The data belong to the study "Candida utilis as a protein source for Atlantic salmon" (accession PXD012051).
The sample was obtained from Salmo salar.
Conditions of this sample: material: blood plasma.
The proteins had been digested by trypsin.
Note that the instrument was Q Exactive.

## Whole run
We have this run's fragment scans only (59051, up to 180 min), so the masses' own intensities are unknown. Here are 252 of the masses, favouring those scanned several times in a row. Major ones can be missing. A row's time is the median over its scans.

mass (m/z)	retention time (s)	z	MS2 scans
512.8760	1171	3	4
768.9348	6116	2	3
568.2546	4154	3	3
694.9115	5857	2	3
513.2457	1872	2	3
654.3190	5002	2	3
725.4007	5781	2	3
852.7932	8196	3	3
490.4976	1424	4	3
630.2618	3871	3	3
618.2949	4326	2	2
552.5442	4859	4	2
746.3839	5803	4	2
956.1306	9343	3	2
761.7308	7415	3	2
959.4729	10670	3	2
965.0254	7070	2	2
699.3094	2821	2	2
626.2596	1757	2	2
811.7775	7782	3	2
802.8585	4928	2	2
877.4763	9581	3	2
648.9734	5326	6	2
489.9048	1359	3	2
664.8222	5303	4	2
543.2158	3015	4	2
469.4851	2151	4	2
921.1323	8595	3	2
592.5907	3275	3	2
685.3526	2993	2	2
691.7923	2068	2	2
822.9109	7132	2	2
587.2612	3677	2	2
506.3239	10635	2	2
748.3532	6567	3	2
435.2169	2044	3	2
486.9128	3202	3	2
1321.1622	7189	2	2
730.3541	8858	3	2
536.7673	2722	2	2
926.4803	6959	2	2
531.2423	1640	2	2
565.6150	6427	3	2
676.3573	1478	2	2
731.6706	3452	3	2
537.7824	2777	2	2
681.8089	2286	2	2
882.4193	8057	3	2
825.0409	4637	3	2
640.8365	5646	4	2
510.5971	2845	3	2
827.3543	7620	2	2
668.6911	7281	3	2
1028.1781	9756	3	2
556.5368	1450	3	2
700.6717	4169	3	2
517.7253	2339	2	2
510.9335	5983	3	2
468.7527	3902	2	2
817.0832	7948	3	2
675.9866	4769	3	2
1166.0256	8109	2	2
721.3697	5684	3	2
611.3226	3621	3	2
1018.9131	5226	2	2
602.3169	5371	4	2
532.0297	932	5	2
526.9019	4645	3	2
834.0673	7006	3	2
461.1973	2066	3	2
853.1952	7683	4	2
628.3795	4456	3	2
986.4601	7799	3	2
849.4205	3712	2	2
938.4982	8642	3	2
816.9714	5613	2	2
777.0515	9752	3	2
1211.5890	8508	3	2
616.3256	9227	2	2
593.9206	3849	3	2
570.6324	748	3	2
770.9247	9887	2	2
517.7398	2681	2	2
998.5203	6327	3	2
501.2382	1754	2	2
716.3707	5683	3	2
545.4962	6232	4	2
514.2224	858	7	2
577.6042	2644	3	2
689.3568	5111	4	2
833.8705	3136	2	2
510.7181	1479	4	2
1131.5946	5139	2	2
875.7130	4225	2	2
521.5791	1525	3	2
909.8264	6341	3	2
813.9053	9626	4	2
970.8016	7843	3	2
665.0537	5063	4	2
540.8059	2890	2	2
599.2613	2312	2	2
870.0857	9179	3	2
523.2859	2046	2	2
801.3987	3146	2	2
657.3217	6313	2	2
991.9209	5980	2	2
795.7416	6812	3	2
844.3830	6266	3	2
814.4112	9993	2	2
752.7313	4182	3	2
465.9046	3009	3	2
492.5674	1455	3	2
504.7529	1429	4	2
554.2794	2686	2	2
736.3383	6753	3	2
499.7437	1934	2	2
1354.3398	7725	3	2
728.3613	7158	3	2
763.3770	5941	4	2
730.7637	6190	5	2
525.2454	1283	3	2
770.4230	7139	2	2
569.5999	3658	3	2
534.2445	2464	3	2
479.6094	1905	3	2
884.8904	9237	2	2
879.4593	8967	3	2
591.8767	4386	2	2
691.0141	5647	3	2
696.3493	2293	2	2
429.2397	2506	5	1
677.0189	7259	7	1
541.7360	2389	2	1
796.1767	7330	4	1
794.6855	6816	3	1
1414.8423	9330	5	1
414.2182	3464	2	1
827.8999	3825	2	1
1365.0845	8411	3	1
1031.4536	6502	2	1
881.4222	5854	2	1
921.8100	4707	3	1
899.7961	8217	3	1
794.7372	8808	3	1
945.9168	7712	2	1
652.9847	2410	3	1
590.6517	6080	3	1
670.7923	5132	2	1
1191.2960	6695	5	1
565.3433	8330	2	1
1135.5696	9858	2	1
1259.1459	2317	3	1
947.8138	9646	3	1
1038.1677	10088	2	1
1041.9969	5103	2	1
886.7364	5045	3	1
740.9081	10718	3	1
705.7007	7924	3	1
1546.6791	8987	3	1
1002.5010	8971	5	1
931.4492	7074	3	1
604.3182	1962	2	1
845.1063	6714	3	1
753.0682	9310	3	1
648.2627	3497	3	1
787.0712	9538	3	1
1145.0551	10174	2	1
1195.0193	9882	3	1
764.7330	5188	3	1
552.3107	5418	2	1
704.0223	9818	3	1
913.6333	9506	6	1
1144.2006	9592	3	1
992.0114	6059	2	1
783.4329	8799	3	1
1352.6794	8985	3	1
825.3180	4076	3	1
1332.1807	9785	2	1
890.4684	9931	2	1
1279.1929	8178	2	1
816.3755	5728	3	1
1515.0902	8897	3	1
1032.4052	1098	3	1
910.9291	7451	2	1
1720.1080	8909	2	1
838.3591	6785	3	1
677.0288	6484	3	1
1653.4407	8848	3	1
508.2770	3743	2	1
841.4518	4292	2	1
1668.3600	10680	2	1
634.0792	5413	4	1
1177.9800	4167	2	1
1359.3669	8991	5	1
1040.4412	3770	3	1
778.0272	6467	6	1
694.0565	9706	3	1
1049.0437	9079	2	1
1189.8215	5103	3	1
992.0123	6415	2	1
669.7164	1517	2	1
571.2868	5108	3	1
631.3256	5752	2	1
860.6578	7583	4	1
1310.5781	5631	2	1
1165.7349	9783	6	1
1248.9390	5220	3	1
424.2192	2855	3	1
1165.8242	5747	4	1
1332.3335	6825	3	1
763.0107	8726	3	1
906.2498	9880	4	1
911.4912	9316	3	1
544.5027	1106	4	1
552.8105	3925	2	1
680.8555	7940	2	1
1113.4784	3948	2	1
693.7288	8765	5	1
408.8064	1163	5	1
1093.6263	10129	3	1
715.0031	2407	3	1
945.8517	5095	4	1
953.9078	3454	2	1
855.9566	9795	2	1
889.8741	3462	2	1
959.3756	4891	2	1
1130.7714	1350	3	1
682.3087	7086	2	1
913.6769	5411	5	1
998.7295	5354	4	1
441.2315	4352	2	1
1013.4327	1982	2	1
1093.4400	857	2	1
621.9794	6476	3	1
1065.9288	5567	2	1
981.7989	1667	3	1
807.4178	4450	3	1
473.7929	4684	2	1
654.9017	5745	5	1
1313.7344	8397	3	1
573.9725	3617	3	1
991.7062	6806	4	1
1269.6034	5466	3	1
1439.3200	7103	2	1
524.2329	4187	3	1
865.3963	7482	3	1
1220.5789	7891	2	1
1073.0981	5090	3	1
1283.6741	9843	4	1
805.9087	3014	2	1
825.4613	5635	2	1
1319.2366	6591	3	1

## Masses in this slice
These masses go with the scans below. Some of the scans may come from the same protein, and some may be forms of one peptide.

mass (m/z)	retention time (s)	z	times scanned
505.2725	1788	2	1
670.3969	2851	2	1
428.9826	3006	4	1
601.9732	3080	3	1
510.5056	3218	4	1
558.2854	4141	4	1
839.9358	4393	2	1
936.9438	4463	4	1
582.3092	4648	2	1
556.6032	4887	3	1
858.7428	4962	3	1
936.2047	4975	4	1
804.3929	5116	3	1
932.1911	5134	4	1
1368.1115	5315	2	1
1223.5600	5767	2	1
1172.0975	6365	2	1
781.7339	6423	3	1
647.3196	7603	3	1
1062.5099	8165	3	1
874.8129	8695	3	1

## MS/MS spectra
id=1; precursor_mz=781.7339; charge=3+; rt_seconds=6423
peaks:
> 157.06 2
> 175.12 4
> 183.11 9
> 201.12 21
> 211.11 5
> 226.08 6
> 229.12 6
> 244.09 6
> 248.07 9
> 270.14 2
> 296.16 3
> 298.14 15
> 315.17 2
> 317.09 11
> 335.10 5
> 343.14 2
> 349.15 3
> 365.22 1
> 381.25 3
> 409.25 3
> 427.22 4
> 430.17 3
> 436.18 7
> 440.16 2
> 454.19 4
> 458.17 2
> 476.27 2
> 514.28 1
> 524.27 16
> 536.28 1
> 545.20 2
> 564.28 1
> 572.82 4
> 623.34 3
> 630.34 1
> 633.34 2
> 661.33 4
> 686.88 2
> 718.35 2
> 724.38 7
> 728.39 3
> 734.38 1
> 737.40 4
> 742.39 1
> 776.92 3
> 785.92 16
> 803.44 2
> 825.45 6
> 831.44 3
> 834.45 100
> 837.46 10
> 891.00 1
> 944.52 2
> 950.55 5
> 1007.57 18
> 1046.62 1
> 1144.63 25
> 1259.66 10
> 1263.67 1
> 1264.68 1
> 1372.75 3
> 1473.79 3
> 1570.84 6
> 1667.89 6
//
Top candidate: EVSC(cam)SIPPTIDHGIITFAVMR
Est. probability: 0.99
Assigned peaks: 834.45 = y15²⁺; 1144.63 = y10; 201.12 = a2; 1007.57 = y9; 785.92 = y14²⁺; 524.27 = internal-PPTID; 298.14 = b3-H2O; 317.09 = internal-SC(cam)S-H2O; 837.46 = y7; 1259.66 = y11; 248.07 = internal-SC(cam); 724.38 = y6; 825.45 = y15-H2O²⁺; 1570.84 = y14; 229.12 = b2; 1667.89 = y15; 335.10 = internal-SC(cam)S; 950.55 = y8; 211.11 = b2-H2O; 175.12 = y1; 737.40 = y13²⁺; 427.22 = internal-PTID; 661.33 = internal-PPTIDH; 572.82 = y10²⁺; 1473.79 = y13; 296.16 = internal-PPT; 409.25 = internal-IPPT; 623.34 = y5; 776.92 = y14-H2O²⁺; 728.39 = y13-H2O²⁺; 1372.75 = y12; 476.27 = y4; 545.20 = b5-H2O; 458.17 = b4-H2O; 686.88 = y12²⁺; 564.28 = internal-PTIDH; 891.00 = y16²⁺

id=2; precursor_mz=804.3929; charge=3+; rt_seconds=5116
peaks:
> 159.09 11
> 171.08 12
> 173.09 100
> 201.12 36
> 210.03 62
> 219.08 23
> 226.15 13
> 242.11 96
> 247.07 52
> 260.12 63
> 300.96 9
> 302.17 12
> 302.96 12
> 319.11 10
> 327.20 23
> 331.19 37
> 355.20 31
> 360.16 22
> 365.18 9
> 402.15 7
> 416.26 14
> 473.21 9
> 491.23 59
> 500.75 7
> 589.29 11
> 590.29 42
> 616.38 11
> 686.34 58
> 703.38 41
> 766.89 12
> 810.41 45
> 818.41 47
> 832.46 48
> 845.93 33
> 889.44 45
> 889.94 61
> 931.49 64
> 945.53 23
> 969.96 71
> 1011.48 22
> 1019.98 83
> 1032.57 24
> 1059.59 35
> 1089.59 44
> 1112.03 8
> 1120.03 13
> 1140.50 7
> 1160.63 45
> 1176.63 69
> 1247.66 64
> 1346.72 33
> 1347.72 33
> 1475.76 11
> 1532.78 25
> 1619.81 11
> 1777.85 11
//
Top candidate: TASITC(cam)SASGEWTKLDLVC(cam)SPK
Est. probability: 0.99
Assigned peaks: 173.09 = b2; 242.11 = b3-H2O; 1019.98 = y18²⁺; 931.49 = y8; 260.12 = b3; 889.94 = y16²⁺ iso1; 491.23 = y4; 818.41 = y7; 1160.63 = y10; 810.41 = y14²⁺; 889.44 = y16²⁺; 590.29 = y5; 703.38 = y6; 331.19 = y3; 201.12 = internal-SI; 1059.59 = y9; 1347.72 = y11 iso1; 1346.72 = y11; 845.93 = y15²⁺; 355.20 = b4-H2O; 1532.78 = y13; 1011.48 = y18-NH3²⁺; 226.15 = y2-H2O; 1120.03 = y20²⁺; 766.89 = y13²⁺; 302.17 = internal-SIT; 1619.81 = y14; 1777.85 = y16; 159.09 = immonium W; 1475.76 = y12; 319.11 = internal-C(cam)SA; 473.21 = y4-H2O

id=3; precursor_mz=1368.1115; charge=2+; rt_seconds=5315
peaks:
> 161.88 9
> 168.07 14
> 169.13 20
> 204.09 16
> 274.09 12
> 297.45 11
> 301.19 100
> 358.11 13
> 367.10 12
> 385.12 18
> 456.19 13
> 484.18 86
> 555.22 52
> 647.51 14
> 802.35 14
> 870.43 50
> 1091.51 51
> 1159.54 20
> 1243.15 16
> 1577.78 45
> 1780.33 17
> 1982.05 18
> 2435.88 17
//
Top candidate: C(pyrocam)GSPVASQC(cam)IDGTLNTPEC(cam)FKEPGK
Est. probability: 0.35
Assigned peaks: 301.19 = y3; 484.18 = b5; 555.22 = b6; 1091.51 = y9; 1577.78 = y14; 385.12 = b4; 456.19 = a5; 367.10 = b4-H2O

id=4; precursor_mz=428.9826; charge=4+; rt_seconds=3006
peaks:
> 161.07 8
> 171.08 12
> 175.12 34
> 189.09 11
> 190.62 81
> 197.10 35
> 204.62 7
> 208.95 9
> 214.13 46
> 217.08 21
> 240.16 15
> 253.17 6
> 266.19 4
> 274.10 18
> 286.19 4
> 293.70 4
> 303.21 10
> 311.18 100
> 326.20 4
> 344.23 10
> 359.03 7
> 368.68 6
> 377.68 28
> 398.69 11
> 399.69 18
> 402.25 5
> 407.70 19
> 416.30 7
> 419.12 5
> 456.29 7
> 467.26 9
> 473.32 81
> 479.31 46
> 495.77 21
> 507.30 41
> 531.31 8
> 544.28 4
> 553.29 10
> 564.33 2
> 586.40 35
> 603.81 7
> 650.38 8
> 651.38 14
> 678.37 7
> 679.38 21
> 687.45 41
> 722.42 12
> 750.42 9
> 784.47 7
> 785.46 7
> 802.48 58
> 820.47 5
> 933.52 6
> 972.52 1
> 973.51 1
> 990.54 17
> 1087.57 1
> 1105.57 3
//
Top candidate: GRPPVTDGMDTLGLKR
Est. probability: 0.99
Assigned peaks: 311.18 = b3; 473.32 = y4; 802.48 = y7; 479.31 = a5; 214.13 = b2; 687.45 = y6; 507.30 = b5; 586.40 = y5; 197.10 = b2-NH3; 175.12 = y1; 495.77 = y9²⁺; 217.08 = internal-TD; 274.10 = internal-TDG; 990.54 = y9; 189.09 = internal-TD-CO; 303.21 = y2; 553.29 = y10²⁺; 344.23 = y6²⁺; 467.26 = y8²⁺; 785.46 = y7-NH3; 204.62 = b4²⁺; 784.47 = y7-H2O; 416.30 = y3; 603.81 = y11²⁺; 456.29 = y4-NH3; 933.52 = y8; 419.12 = internal-DGMD; 286.19 = y2-NH3; 544.28 = y10-H2O²⁺; 293.70 = y5²⁺; 1105.57 = y10; 973.51 = y9-NH3; 972.52 = y9-H2O

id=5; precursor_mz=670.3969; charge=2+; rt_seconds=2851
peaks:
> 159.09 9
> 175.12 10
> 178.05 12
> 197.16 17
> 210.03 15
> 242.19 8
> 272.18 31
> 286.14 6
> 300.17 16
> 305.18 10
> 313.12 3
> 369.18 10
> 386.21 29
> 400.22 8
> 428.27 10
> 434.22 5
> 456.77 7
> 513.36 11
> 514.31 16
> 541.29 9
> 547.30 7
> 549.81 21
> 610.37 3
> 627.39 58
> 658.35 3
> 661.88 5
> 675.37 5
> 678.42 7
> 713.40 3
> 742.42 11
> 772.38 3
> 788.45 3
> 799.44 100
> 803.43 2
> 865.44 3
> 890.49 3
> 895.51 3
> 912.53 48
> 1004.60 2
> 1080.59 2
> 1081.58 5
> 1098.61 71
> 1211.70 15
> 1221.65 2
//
Top candidate: KIWIGDLKPNR
Est. probability: 0.99
Assigned peaks: 799.44 = y7; 1098.61 = y9; 627.39 = y5; 912.53 = y8; 272.18 = internal-IW-CO; 386.21 = y3; 549.81 = y9²⁺; 300.17 = internal-IW; 514.31 = y4; 742.42 = y6; 428.27 = b3; 175.12 = y1; 369.18 = y3-NH3; 541.29 = y9-NH3²⁺; 159.09 = immonium W; 400.22 = y7²⁺; 242.19 = b2; 456.77 = y8²⁺; 286.14 = internal-IGD; 1081.58 = y9-NH3; 661.88 = parent-NH3²⁺; 610.37 = y5-NH3; 713.40 = b6; 1080.59 = y9-H2O

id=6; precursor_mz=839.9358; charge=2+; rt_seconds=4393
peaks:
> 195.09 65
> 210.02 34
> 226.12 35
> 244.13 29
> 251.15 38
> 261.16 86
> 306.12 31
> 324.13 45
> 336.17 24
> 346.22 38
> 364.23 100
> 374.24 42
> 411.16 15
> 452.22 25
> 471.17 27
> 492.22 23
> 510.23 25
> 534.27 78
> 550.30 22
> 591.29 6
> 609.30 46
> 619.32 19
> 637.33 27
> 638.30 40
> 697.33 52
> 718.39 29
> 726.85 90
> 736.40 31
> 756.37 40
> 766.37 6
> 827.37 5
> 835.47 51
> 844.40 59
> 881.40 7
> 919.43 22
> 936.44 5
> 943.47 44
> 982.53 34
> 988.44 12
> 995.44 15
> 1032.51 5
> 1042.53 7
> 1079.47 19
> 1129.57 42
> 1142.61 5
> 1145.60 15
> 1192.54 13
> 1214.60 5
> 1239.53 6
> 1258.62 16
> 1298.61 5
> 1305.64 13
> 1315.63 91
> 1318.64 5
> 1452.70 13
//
Top candidate: ILHGESVVFYC(cam)LNK
Est. probability: 0.99
Assigned peaks: 364.23 = b3; 1315.63 = y11; 726.85 = y12²⁺; 261.16 = y2; 534.27 = y4; 195.09 = internal-HG; 844.40 = y6; 697.33 = y5; 835.47 = b8; 324.13 = internal-HGE; 943.47 = y7; 374.24 = y3; 1129.57 = y9; 346.22 = b3-H2O; 251.15 = internal-LH; 982.53 = b9; 736.40 = b7; 306.12 = internal-HGE-H2O; 718.39 = b7-H2O; 244.13 = y2-NH3; 471.17 = internal-FYC(cam); 637.33 = b6; 550.30 = b5; 619.32 = b6-H2O; 1258.62 = y10; 1145.60 = b10; 411.16 = internal-HGES; 1305.64 = b11; 1452.70 = y12; 1042.53 = y8; 827.37 = y6-NH3; 1298.61 = y11-NH3

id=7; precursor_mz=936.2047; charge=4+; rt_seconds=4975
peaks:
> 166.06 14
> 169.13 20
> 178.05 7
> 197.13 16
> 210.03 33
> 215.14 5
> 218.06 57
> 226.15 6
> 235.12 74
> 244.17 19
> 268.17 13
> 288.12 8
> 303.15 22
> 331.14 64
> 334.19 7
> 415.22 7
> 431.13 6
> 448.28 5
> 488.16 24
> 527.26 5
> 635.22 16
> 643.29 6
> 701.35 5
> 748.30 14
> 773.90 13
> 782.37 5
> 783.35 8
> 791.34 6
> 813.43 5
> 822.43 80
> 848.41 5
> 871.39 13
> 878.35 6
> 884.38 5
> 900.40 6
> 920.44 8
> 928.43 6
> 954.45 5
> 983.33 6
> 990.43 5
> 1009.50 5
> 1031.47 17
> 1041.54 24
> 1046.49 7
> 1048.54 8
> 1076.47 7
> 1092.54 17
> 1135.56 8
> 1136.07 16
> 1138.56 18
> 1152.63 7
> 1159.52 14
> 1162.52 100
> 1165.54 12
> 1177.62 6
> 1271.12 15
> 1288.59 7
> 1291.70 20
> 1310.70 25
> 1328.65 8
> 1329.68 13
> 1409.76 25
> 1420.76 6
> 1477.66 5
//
Top candidate: C(cam)GIPVASQC(cam)IDGTLSTPEC(cam)FKEPGKMEYTLKPK
Est. probability: 0.90
Assigned peaks: 331.14 = b3; 218.06 = b2; 1041.54 = y17²⁺; 303.15 = a3; 1291.70 = y11; 244.17 = y2; 1136.07 = y19²⁺ iso1; 1271.12 = y22²⁺; 268.17 = internal-GIP; 1135.56 = y19²⁺; 1328.65 = y23²⁺; 1177.62 = y10-NH3; 226.15 = y2-H2O; 1420.76 = y12; 643.29 = internal-PVASQC(cam); 527.26 = b5

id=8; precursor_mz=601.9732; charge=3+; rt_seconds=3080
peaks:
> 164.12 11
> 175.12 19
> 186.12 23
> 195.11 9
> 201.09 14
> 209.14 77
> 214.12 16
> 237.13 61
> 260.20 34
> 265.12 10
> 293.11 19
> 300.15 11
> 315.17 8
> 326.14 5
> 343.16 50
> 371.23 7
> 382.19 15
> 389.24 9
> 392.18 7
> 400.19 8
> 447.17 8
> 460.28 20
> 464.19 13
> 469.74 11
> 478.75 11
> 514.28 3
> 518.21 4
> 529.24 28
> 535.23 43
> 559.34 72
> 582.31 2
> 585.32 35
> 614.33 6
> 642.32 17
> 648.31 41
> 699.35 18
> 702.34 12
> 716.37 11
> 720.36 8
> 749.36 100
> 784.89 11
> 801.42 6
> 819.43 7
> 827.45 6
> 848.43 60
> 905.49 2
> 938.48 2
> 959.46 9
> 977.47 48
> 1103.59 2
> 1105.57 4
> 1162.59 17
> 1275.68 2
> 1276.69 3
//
Top candidate: HVYEIGKEVTLAC(cam)ER
Est. probability: 0.99
Assigned peaks: 749.36 = y6; 209.14 = a2; 237.13 = b2; 848.43 = y7; 977.47 = y8; 535.23 = y4; 648.31 = y5; 529.24 = b4; 186.12 = internal-GK; 293.11 = internal-YE; 175.12 = y1; 699.35 = b6; 1162.59 = y10; 642.32 = b5; 382.19 = b3-H2O; 464.19 = y3; 300.15 = internal-EIG; 478.75 = b8²⁺; 469.74 = b8-H2O²⁺; 265.12 = internal-YE-CO; 959.46 = y8-H2O; 400.19 = b3; 447.17 = y3-NH3; 315.17 = internal-GKE; 392.18 = internal-VYE; 827.45 = b7; 614.33 = a5; 1105.57 = y9; 518.21 = y4-NH3; 1276.69 = y11 iso1; 1275.68 = y11; 938.48 = b8-H2O

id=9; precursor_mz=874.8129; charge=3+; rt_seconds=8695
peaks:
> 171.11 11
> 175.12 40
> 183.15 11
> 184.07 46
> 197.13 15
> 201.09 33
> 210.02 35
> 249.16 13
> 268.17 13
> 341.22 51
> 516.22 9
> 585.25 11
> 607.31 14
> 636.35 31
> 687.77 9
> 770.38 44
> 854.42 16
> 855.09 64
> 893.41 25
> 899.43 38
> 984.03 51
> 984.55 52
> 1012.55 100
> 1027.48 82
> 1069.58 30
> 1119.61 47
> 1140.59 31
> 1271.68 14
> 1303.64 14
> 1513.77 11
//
Top candidate: EALATIGPISVAIDATRPLFTFYR
Est. probability: 0.90
Assigned peaks: 1012.55 = y18²⁺; 984.03 = y17²⁺; 1119.61 = y20²⁺; 175.12 = y1; 201.09 = b2; 636.35 = y10²⁺; 1069.58 = b21²⁺; 1271.68 = y10; 268.17 = internal-IGP

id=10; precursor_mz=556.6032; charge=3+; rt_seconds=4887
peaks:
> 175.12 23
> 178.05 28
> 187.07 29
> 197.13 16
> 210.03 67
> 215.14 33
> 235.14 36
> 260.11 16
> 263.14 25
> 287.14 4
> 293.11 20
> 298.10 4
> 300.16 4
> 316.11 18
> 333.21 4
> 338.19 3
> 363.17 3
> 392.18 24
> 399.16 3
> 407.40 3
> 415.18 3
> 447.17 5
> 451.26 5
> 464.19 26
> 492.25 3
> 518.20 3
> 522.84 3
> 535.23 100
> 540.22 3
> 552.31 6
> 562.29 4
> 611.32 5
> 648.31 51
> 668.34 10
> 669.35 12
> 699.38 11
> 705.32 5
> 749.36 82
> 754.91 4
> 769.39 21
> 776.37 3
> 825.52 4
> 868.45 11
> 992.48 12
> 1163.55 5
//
Top candidate: VYEIGEEVTLAC(cam)ER
Est. probability: 0.99
Assigned peaks: 535.23 = y4; 749.36 = y6; 648.31 = y5; 235.14 = a2; 215.14 = internal-TL; 187.07 = internal-GE; 464.19 = y3; 263.14 = b2; 392.18 = b3; 175.12 = y1; 293.11 = internal-YE; 316.11 = internal-GEE; 197.13 = internal-TL-H2O; 447.17 = y3-NH3; 1163.55 = y10; 287.14 = y2-NH3; 300.16 = internal-EIG; 298.10 = internal-GEE-H2O; 562.29 = b5; 518.20 = y4-NH3

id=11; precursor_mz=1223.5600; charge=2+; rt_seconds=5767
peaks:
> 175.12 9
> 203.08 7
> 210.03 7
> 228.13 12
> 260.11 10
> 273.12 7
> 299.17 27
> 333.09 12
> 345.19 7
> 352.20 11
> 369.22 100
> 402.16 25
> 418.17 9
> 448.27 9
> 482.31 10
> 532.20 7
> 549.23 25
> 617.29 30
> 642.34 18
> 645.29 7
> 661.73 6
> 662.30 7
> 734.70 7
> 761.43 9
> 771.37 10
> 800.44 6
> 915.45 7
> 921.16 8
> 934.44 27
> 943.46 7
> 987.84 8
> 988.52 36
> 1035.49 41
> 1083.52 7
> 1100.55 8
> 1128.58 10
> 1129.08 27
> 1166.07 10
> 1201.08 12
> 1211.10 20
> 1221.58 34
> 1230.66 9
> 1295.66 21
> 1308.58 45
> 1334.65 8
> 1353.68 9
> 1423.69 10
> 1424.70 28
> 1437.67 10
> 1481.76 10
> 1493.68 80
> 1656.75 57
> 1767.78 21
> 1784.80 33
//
Top candidate: FTGNEIQYGQSWTYEC(cam)LPPR
Est. probability: 0.99
Assigned peaks: 369.22 = y3; 1493.68 = y12; 1656.75 = y13; 1308.58 = y10; 1035.49 = y8; 1221.58 = y9; 1784.80 = y14; 934.44 = y7; 402.16 = internal-TGNE; 549.23 = b5; 1767.78 = y14-NH3; 642.34 = y5; 352.20 = y3-NH3; 771.37 = y6; 482.31 = y4; 175.12 = y1; 532.20 = b5-NH3; 273.12 = internal-TGN; 645.29 = b6-NH3; 662.30 = b6

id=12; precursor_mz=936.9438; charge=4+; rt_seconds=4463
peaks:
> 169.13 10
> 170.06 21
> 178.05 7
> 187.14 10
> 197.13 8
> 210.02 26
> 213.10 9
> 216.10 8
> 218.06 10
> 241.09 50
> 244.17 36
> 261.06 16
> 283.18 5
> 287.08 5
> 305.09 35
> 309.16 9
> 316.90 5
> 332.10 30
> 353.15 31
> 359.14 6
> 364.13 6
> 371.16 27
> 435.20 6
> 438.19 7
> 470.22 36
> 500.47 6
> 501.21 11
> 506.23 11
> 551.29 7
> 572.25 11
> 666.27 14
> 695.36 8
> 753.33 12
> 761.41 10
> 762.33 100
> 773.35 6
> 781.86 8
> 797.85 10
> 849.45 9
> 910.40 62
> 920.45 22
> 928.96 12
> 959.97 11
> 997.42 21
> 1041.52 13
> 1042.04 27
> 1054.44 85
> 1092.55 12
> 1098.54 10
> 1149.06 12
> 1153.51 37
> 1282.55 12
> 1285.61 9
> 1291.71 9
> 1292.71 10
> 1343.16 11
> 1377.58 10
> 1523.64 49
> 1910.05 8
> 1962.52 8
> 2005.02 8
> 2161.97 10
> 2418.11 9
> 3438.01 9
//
Top candidate: C(cam)GSPVASQC(cam)IDGTLNTPEC(cam)FKEPGKMEYTLKPK at M+2
Est. probability: 0.75
Other contenders: C(cam)GSPVASQ(deam)C(cam)IDGTLNTPEC(cam)FKEPGKMEYTLKPK at M+1, probability 0.10
Deamidation and a 13C precursor both add about 1 Da.
Assigned peaks for the leading candidate: 244.17 = y2; 305.09 = b3; 1041.52 = y17²⁺; 1149.06 = y19²⁺; 501.21 = b5; 572.25 = b6; 218.06 = b2; 1292.71 = y11 iso1; 1291.71 = y11; 287.08 = b3-H2O

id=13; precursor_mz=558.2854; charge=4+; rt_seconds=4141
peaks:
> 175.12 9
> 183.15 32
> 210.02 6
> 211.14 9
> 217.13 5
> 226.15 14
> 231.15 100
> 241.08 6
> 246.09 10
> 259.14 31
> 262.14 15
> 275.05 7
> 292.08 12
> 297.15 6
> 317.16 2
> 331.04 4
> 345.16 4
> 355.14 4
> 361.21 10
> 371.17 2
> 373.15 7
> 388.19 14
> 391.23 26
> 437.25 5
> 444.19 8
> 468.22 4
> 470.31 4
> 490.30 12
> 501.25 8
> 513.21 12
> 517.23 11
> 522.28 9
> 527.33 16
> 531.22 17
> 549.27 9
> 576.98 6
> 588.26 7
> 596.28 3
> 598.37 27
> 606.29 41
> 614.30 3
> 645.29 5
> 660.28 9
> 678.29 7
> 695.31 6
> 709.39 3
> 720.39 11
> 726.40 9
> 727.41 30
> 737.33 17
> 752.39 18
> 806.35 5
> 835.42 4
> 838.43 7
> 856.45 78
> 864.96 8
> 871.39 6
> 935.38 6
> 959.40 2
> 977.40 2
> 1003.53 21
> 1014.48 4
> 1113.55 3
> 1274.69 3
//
Top candidate: MC(cam)PLPKPM(ox)QKPGMIDVPFK
Est. probability: 0.85
Assigned peaks: 856.45 = y15-NH3²⁺; 391.23 = y3; 1003.53 = y9; 752.39 = y13²⁺; 490.30 = y4; 292.08 = b2; 720.39 = y13-CH4SO²⁺; 726.40 = internal-PKPM(ox)QK; 864.96 = y15²⁺; 501.25 = internal-KPM(ox)Q; 373.15 = internal-PM(ox)Q; 576.98 = y15³⁺; 468.22 = internal-C(cam)PLP; 614.30 = b10²⁺; 371.17 = internal-C(cam)PL

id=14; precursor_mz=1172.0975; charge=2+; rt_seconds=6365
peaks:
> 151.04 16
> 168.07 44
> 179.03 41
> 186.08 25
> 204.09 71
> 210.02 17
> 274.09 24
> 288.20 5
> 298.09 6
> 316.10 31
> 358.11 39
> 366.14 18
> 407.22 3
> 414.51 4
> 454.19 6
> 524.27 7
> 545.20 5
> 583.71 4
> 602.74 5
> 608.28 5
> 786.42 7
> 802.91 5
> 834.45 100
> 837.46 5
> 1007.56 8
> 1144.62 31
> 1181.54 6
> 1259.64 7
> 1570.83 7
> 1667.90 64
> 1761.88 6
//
The same neutral mass as scan 1, in a different charge state. Recurring here: that scan's y7, y9, y10, y11, y14, y15 and y15²⁺.
Top candidate: EVSC(cam)SIPPTIDHGIITFAVMR
Est. probability: 0.90
Assigned peaks: 834.45 = y15²⁺; 1667.90 = y15; 1144.62 = y10; 1007.56 = y9; 1259.64 = y11; 1570.83 = y14; 524.27 = internal-PPTID; 1181.54 = b11-H2O; 545.20 = b5-H2O; 837.46 = y7

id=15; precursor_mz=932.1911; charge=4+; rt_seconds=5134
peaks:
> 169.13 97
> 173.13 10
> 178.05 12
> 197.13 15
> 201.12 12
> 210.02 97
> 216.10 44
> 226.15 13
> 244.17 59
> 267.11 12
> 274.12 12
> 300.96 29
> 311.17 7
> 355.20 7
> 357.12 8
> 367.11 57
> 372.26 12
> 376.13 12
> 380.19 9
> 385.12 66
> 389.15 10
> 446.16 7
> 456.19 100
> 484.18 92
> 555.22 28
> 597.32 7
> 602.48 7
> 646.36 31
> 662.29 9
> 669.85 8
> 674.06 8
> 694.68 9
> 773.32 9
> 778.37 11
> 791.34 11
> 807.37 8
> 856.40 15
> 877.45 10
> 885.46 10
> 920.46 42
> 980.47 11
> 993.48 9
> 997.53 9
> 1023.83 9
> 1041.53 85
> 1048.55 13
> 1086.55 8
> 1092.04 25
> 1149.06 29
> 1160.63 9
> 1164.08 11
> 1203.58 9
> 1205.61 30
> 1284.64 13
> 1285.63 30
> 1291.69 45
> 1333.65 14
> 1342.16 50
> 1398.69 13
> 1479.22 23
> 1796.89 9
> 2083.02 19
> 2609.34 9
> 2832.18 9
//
Top candidate: C(pyrocam)GSPVASQC(cam)IDGTLNTPEC(cam)FKEPGKMEYTLKPK
Est. probability: 0.35
Assigned peaks: 456.19 = a5; 169.13 = internal-PV-CO; 484.18 = b5; 1041.53 = y17²⁺; 385.12 = b4; 244.17 = y2; 367.11 = b4-H2O; 1342.16 = y23²⁺; 1291.69 = y11; 216.10 = internal-SQ; 646.36 = y11²⁺; 1205.61 = y20²⁺; 1149.06 = y19²⁺; 555.22 = b6; 1092.04 = y18²⁺; 197.13 = internal-PV; 1333.65 = y23-NH3²⁺; 226.15 = y2-H2O; 1398.69 = y24²⁺; 1284.64 = y22²⁺; 376.13 = internal-SQC(cam); 372.26 = y3; 274.12 = internal-C(cam)I; 791.34 = internal-PEC(cam)FKE; 389.15 = internal-C(cam)ID; 694.68 = y17³⁺; 662.29 = internal-PEC(cam)FK; 357.12 = a4; 355.20 = internal-KEP

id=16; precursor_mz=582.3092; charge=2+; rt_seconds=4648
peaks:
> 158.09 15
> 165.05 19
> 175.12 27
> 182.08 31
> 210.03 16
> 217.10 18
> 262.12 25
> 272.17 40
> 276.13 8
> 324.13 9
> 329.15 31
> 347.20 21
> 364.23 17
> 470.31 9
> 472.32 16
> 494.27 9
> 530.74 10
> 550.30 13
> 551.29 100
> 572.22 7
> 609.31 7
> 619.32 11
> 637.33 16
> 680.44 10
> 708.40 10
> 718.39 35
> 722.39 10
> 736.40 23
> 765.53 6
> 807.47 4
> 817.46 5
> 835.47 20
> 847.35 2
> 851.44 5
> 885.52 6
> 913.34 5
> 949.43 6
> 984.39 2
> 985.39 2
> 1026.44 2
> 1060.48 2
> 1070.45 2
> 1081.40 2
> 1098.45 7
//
Compared with scan 6, this peptide measures about 515.25 Da lighter. Shared peaks include that scan's b3, b5, b6, b7 and b8. Moved by the same mass: that scan's y5 to 182.08 (y1 here), y6 to 329.15 (y2 here).
Top candidate: ILHGESVVFY
Est. probability: 0.99
Assigned peaks: 718.39 = b7-H2O; 182.08 = y1; 329.15 = y2; 736.40 = b7; 835.47 = b8; 364.23 = b3; 637.33 = b6; 550.30 = b5; 619.32 = b6-H2O; 708.40 = a7; 324.13 = internal-HGE; 817.46 = b8-H2O; 807.47 = a8

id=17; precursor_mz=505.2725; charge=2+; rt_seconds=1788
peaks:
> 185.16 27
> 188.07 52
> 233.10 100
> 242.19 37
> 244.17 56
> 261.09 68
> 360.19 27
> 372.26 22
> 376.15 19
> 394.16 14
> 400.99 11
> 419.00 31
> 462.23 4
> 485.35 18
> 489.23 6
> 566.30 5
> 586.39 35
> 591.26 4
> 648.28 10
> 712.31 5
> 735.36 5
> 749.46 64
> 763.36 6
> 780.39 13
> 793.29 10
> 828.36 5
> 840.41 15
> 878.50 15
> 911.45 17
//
Top candidate: MEYTLKPK
Est. probability: 0.99
Assigned peaks: 233.10 = a2; 261.09 = b2; 749.46 = y6; 244.17 = y2; 242.19 = internal-LK; 586.39 = y5; 372.26 = y3; 376.15 = internal-EYT-H2O; 485.35 = y4; 878.50 = y7; 394.16 = internal-EYT

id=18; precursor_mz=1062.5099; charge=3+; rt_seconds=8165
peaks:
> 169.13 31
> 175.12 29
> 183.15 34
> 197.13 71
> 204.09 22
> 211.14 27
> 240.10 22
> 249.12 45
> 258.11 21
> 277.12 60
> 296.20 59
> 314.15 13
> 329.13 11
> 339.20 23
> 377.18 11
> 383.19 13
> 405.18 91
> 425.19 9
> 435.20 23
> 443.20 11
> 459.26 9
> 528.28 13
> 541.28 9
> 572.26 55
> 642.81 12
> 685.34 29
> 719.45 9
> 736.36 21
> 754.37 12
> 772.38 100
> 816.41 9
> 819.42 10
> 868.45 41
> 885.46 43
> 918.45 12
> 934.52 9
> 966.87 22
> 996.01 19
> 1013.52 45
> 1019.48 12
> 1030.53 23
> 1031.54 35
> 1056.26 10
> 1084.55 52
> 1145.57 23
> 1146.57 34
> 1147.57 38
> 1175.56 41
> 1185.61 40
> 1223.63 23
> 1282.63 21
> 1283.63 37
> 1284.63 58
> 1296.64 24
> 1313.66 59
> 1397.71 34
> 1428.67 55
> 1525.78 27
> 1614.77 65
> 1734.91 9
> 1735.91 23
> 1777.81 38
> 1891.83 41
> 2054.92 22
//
Top candidate: FEEMSIVPVVYNYWDQTAQIALHM(ox)ER
Est. probability: 0.45
Other contenders: FEEMSIVPVVYNYWDQTAQIALH(ox)MER, probability 0.30
Too few site-determining ions to place the modification firmly.
Assigned peaks for the leading candidate: 772.38 = y6; 1614.77 = y13; 277.12 = b2; 1313.66 = y11; 296.20 = internal-VPV; 1428.67 = y12; 1084.55 = y9; 249.12 = a2; 1013.52 = y8; 885.46 = y7; 1175.56 = y19²⁺; 1185.61 = y10; 1777.81 = y14; 175.12 = y1; 1296.64 = y11-NH3; 2054.92 = y16; 1019.48 = y16-NH3²⁺; 754.37 = y6-H2O; 377.18 = internal-VYN; 459.26 = internal-PVVY

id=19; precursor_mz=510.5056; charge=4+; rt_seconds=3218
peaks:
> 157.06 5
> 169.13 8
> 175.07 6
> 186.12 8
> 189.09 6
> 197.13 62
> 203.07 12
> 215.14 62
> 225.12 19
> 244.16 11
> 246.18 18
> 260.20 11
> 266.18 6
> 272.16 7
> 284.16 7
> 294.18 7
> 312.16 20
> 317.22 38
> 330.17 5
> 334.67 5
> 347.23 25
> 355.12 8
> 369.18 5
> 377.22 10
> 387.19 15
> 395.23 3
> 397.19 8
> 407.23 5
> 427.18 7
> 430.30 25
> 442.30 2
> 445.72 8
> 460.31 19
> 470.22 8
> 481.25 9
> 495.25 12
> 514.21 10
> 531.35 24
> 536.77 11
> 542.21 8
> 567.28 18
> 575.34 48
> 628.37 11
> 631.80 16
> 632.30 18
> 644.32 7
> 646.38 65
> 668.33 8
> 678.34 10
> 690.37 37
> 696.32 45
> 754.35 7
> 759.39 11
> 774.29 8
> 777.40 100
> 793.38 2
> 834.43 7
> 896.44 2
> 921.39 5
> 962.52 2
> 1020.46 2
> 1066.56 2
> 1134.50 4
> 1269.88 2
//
Top candidate: KNVC(cam)GHPPVTDGMDTLGLK
Est. probability: 0.99
Assigned peaks: 646.38 = y6; 696.32 = b6; 317.22 = y3; 430.30 = y4; 531.35 = y5; 312.16 = internal-DTL-H2O; 567.28 = internal-PPVTDG; 632.30 = b12²⁺ iso1; 631.80 = b12²⁺; 387.19 = internal-DTLG; 495.25 = b9²⁺; 536.77 = b10-H2O²⁺; 628.37 = y6-H2O; 260.20 = y2; 668.33 = a6; 397.19 = b7²⁺; 445.72 = b8²⁺; 355.12 = internal-C(cam)GH; 470.22 = internal-PVTDG; 294.18 = internal-PPV; 272.16 = internal-TLG; 330.17 = internal-DTL; 793.38 = b7

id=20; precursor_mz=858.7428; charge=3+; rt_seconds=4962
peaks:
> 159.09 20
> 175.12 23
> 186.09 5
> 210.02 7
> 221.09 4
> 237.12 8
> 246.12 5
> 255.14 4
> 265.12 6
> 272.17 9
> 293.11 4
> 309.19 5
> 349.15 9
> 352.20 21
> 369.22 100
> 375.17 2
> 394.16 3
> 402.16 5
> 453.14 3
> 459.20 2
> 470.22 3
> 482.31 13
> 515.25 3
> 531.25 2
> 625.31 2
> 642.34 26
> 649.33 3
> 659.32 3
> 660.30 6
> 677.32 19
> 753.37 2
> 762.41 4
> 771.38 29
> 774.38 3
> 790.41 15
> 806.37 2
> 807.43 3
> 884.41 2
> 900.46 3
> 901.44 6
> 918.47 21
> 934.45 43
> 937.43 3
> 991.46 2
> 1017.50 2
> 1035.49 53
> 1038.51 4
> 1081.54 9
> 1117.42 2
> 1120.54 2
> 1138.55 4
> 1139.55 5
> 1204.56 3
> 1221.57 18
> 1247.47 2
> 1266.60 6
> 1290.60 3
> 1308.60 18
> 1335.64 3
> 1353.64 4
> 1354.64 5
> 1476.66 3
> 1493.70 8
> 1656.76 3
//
Against scan 11, this peptide measures about 128.10 Da heavier. Recurring here: scan 11's y5, y6, y7, y8, y9, y10, y12 and y13. Moved by the same mass: scan 11's b5 to 677.32 (b6 here), b6 to 790.41 (b7 here).
Top candidate: KFTGNEIQYGQSWTYEC(cam)LPPR
Est. probability: 0.99
Assigned peaks: 369.22 = y3; 1035.49 = y8; 934.45 = y7; 771.38 = y6; 642.34 = y5; 175.12 = y1; 918.47 = b8; 352.20 = y3-NH3; 159.09 = immonium W; 677.32 = b6; 1221.57 = y9; 1308.60 = y10; 790.41 = b7; 482.31 = y4; 349.15 = internal-QYG; 1081.54 = b9; 272.17 = y2; 237.12 = internal-TY-CO; 1493.70 = y12; 901.44 = b8-NH3; 660.30 = b6-NH3; 265.12 = internal-TY; 186.09 = internal-GQ; 402.16 = internal-TGNE; 1354.64 = b12 iso1; 1139.55 = b10 iso1; 1353.64 = b12; 221.09 = internal-YG; 293.11 = internal-YE; 1138.55 = b10; 255.14 = y2-NH3; 394.16 = internal-TYE; 659.32 = b6-H2O; 1335.64 = b12-H2O; 900.46 = b8-H2O; 1290.60 = y10-H2O; 649.33 = a6; 1476.66 = y12-NH3; 453.14 = internal-YEC(cam); 1656.76 = y13; 459.20 = internal-GQSW; 625.31 = y5-NH3; 1120.54 = b10-H2O; 531.25 = b5-NH3; 753.37 = y6-H2O; 375.17 = internal-SWT

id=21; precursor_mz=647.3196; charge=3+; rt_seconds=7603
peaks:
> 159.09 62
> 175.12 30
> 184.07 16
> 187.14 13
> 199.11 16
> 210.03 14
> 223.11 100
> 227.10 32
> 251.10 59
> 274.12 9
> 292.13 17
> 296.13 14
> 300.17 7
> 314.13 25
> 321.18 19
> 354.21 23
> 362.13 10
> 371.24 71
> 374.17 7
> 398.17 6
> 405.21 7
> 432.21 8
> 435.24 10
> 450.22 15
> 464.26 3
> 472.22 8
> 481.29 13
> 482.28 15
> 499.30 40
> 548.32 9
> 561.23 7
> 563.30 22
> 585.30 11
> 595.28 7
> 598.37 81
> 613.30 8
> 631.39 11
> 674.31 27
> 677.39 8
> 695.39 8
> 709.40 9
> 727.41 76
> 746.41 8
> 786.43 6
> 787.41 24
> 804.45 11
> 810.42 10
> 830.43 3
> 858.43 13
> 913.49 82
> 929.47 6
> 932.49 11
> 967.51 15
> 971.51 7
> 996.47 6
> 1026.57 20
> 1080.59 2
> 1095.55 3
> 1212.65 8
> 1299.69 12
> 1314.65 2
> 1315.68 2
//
Top candidate: unassigned

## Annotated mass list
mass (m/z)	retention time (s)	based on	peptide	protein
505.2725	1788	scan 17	MEYTLKPK	Beta-2-glycoprotein 1 (A0A1S3PIP9)
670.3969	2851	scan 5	KIWIGDLKPNR	Beta-2-glycoprotein 1 (A0A1S3PIP9)
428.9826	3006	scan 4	GRPPVTDGMDTLGLKR	Beta-2-glycoprotein 1 (A0A1S3PIP9)
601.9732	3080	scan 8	HVYEIGKEVTLAC(cam)ER	a variant or close relative of Beta-2-glycoprotein 1 (A0A1S3PIP9)
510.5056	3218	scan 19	KNVC(cam)GHPPVTDGMDTLGLK	a variant or close relative of Beta-2-glycoprotein 1 (A0A1S3PIP9)
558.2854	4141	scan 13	MC(cam)PLPKPM(ox)QKPGMIDVPFK	Beta-2-glycoprotein 1 (A0A1S3PIP9)
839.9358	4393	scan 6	ILHGESVVFYC(cam)LNK	a variant or close relative of Beta-2-glycoprotein 1 (A0A1S3PIP9)
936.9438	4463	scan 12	C(cam)GSPVASQC(cam)IDGTLNTPEC(cam)FKEPGKMEYTLKPK at M+2 (uncertain)	a variant or close relative of Beta-2-glycoprotein 1 (A0A1S3PIP9)
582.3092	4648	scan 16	ILHGESVVFY	a variant or close relative of Beta-2-glycoprotein 1 (A0A1S3PIP9)
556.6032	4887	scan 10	VYEIGEEVTLAC(cam)ER	Beta-2-glycoprotein 1 (A0A1S3PIP9)
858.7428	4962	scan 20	KFTGNEIQYGQSWTYEC(cam)LPPR	Beta-2-glycoprotein 1 (A0A1S3PIP9)
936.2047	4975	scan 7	C(cam)GIPVASQC(cam)IDGTLSTPEC(cam)FKEPGKMEYTLKPK	Beta-2-glycoprotein 1 (A0A1S3PIP9)
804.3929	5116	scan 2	TASITC(cam)SASGEWTKLDLVC(cam)SPK	a variant or close relative of Beta-2-glycoprotein 1 (A0A1S3PIP9)
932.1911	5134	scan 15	C(pyrocam)GSPVASQC(cam)IDGTLNTPEC(cam)FKEPGKMEYTLKPK (only a guess)	a variant or close relative of Beta-2-glycoprotein 1 (A0A1S3PIP9), if the peptide is right
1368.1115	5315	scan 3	C(pyrocam)GSPVASQC(cam)IDGTLNTPEC(cam)FKEPGK (only a guess)	a variant or close relative of Beta-2-glycoprotein 1 (A0A1S3PIP9), if the peptide is right
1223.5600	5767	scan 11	FTGNEIQYGQSWTYEC(cam)LPPR	Beta-2-glycoprotein 1 (A0A1S3PIP9)
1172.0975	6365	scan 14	EVSC(cam)SIPPTIDHGIITFAVMR	Beta-2-glycoprotein 1 (A0A1S3PIP9)
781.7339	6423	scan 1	EVSC(cam)SIPPTIDHGIITFAVMR	Beta-2-glycoprotein 1 (A0A1S3PIP9)
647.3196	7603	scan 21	no label	-
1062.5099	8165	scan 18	FEEMSIVPVVYNYWDQTAQIALHM(ox)ER (only a guess)	-
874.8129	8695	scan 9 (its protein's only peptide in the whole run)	EALATIGPISVAIDATRPLFTFYR	CATS (rests on one peptide)

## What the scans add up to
- Scans 1, 2, 4, 5, 6, 7, 8, 10, 11, 12, 13, 14, 16, 17, 19 and 20: 15 peptides of Beta-2-glycoprotein 1 (LOC106585643, A0A1S3PIP9) or of its close relatives. Scans 3 and 15 may belong here too.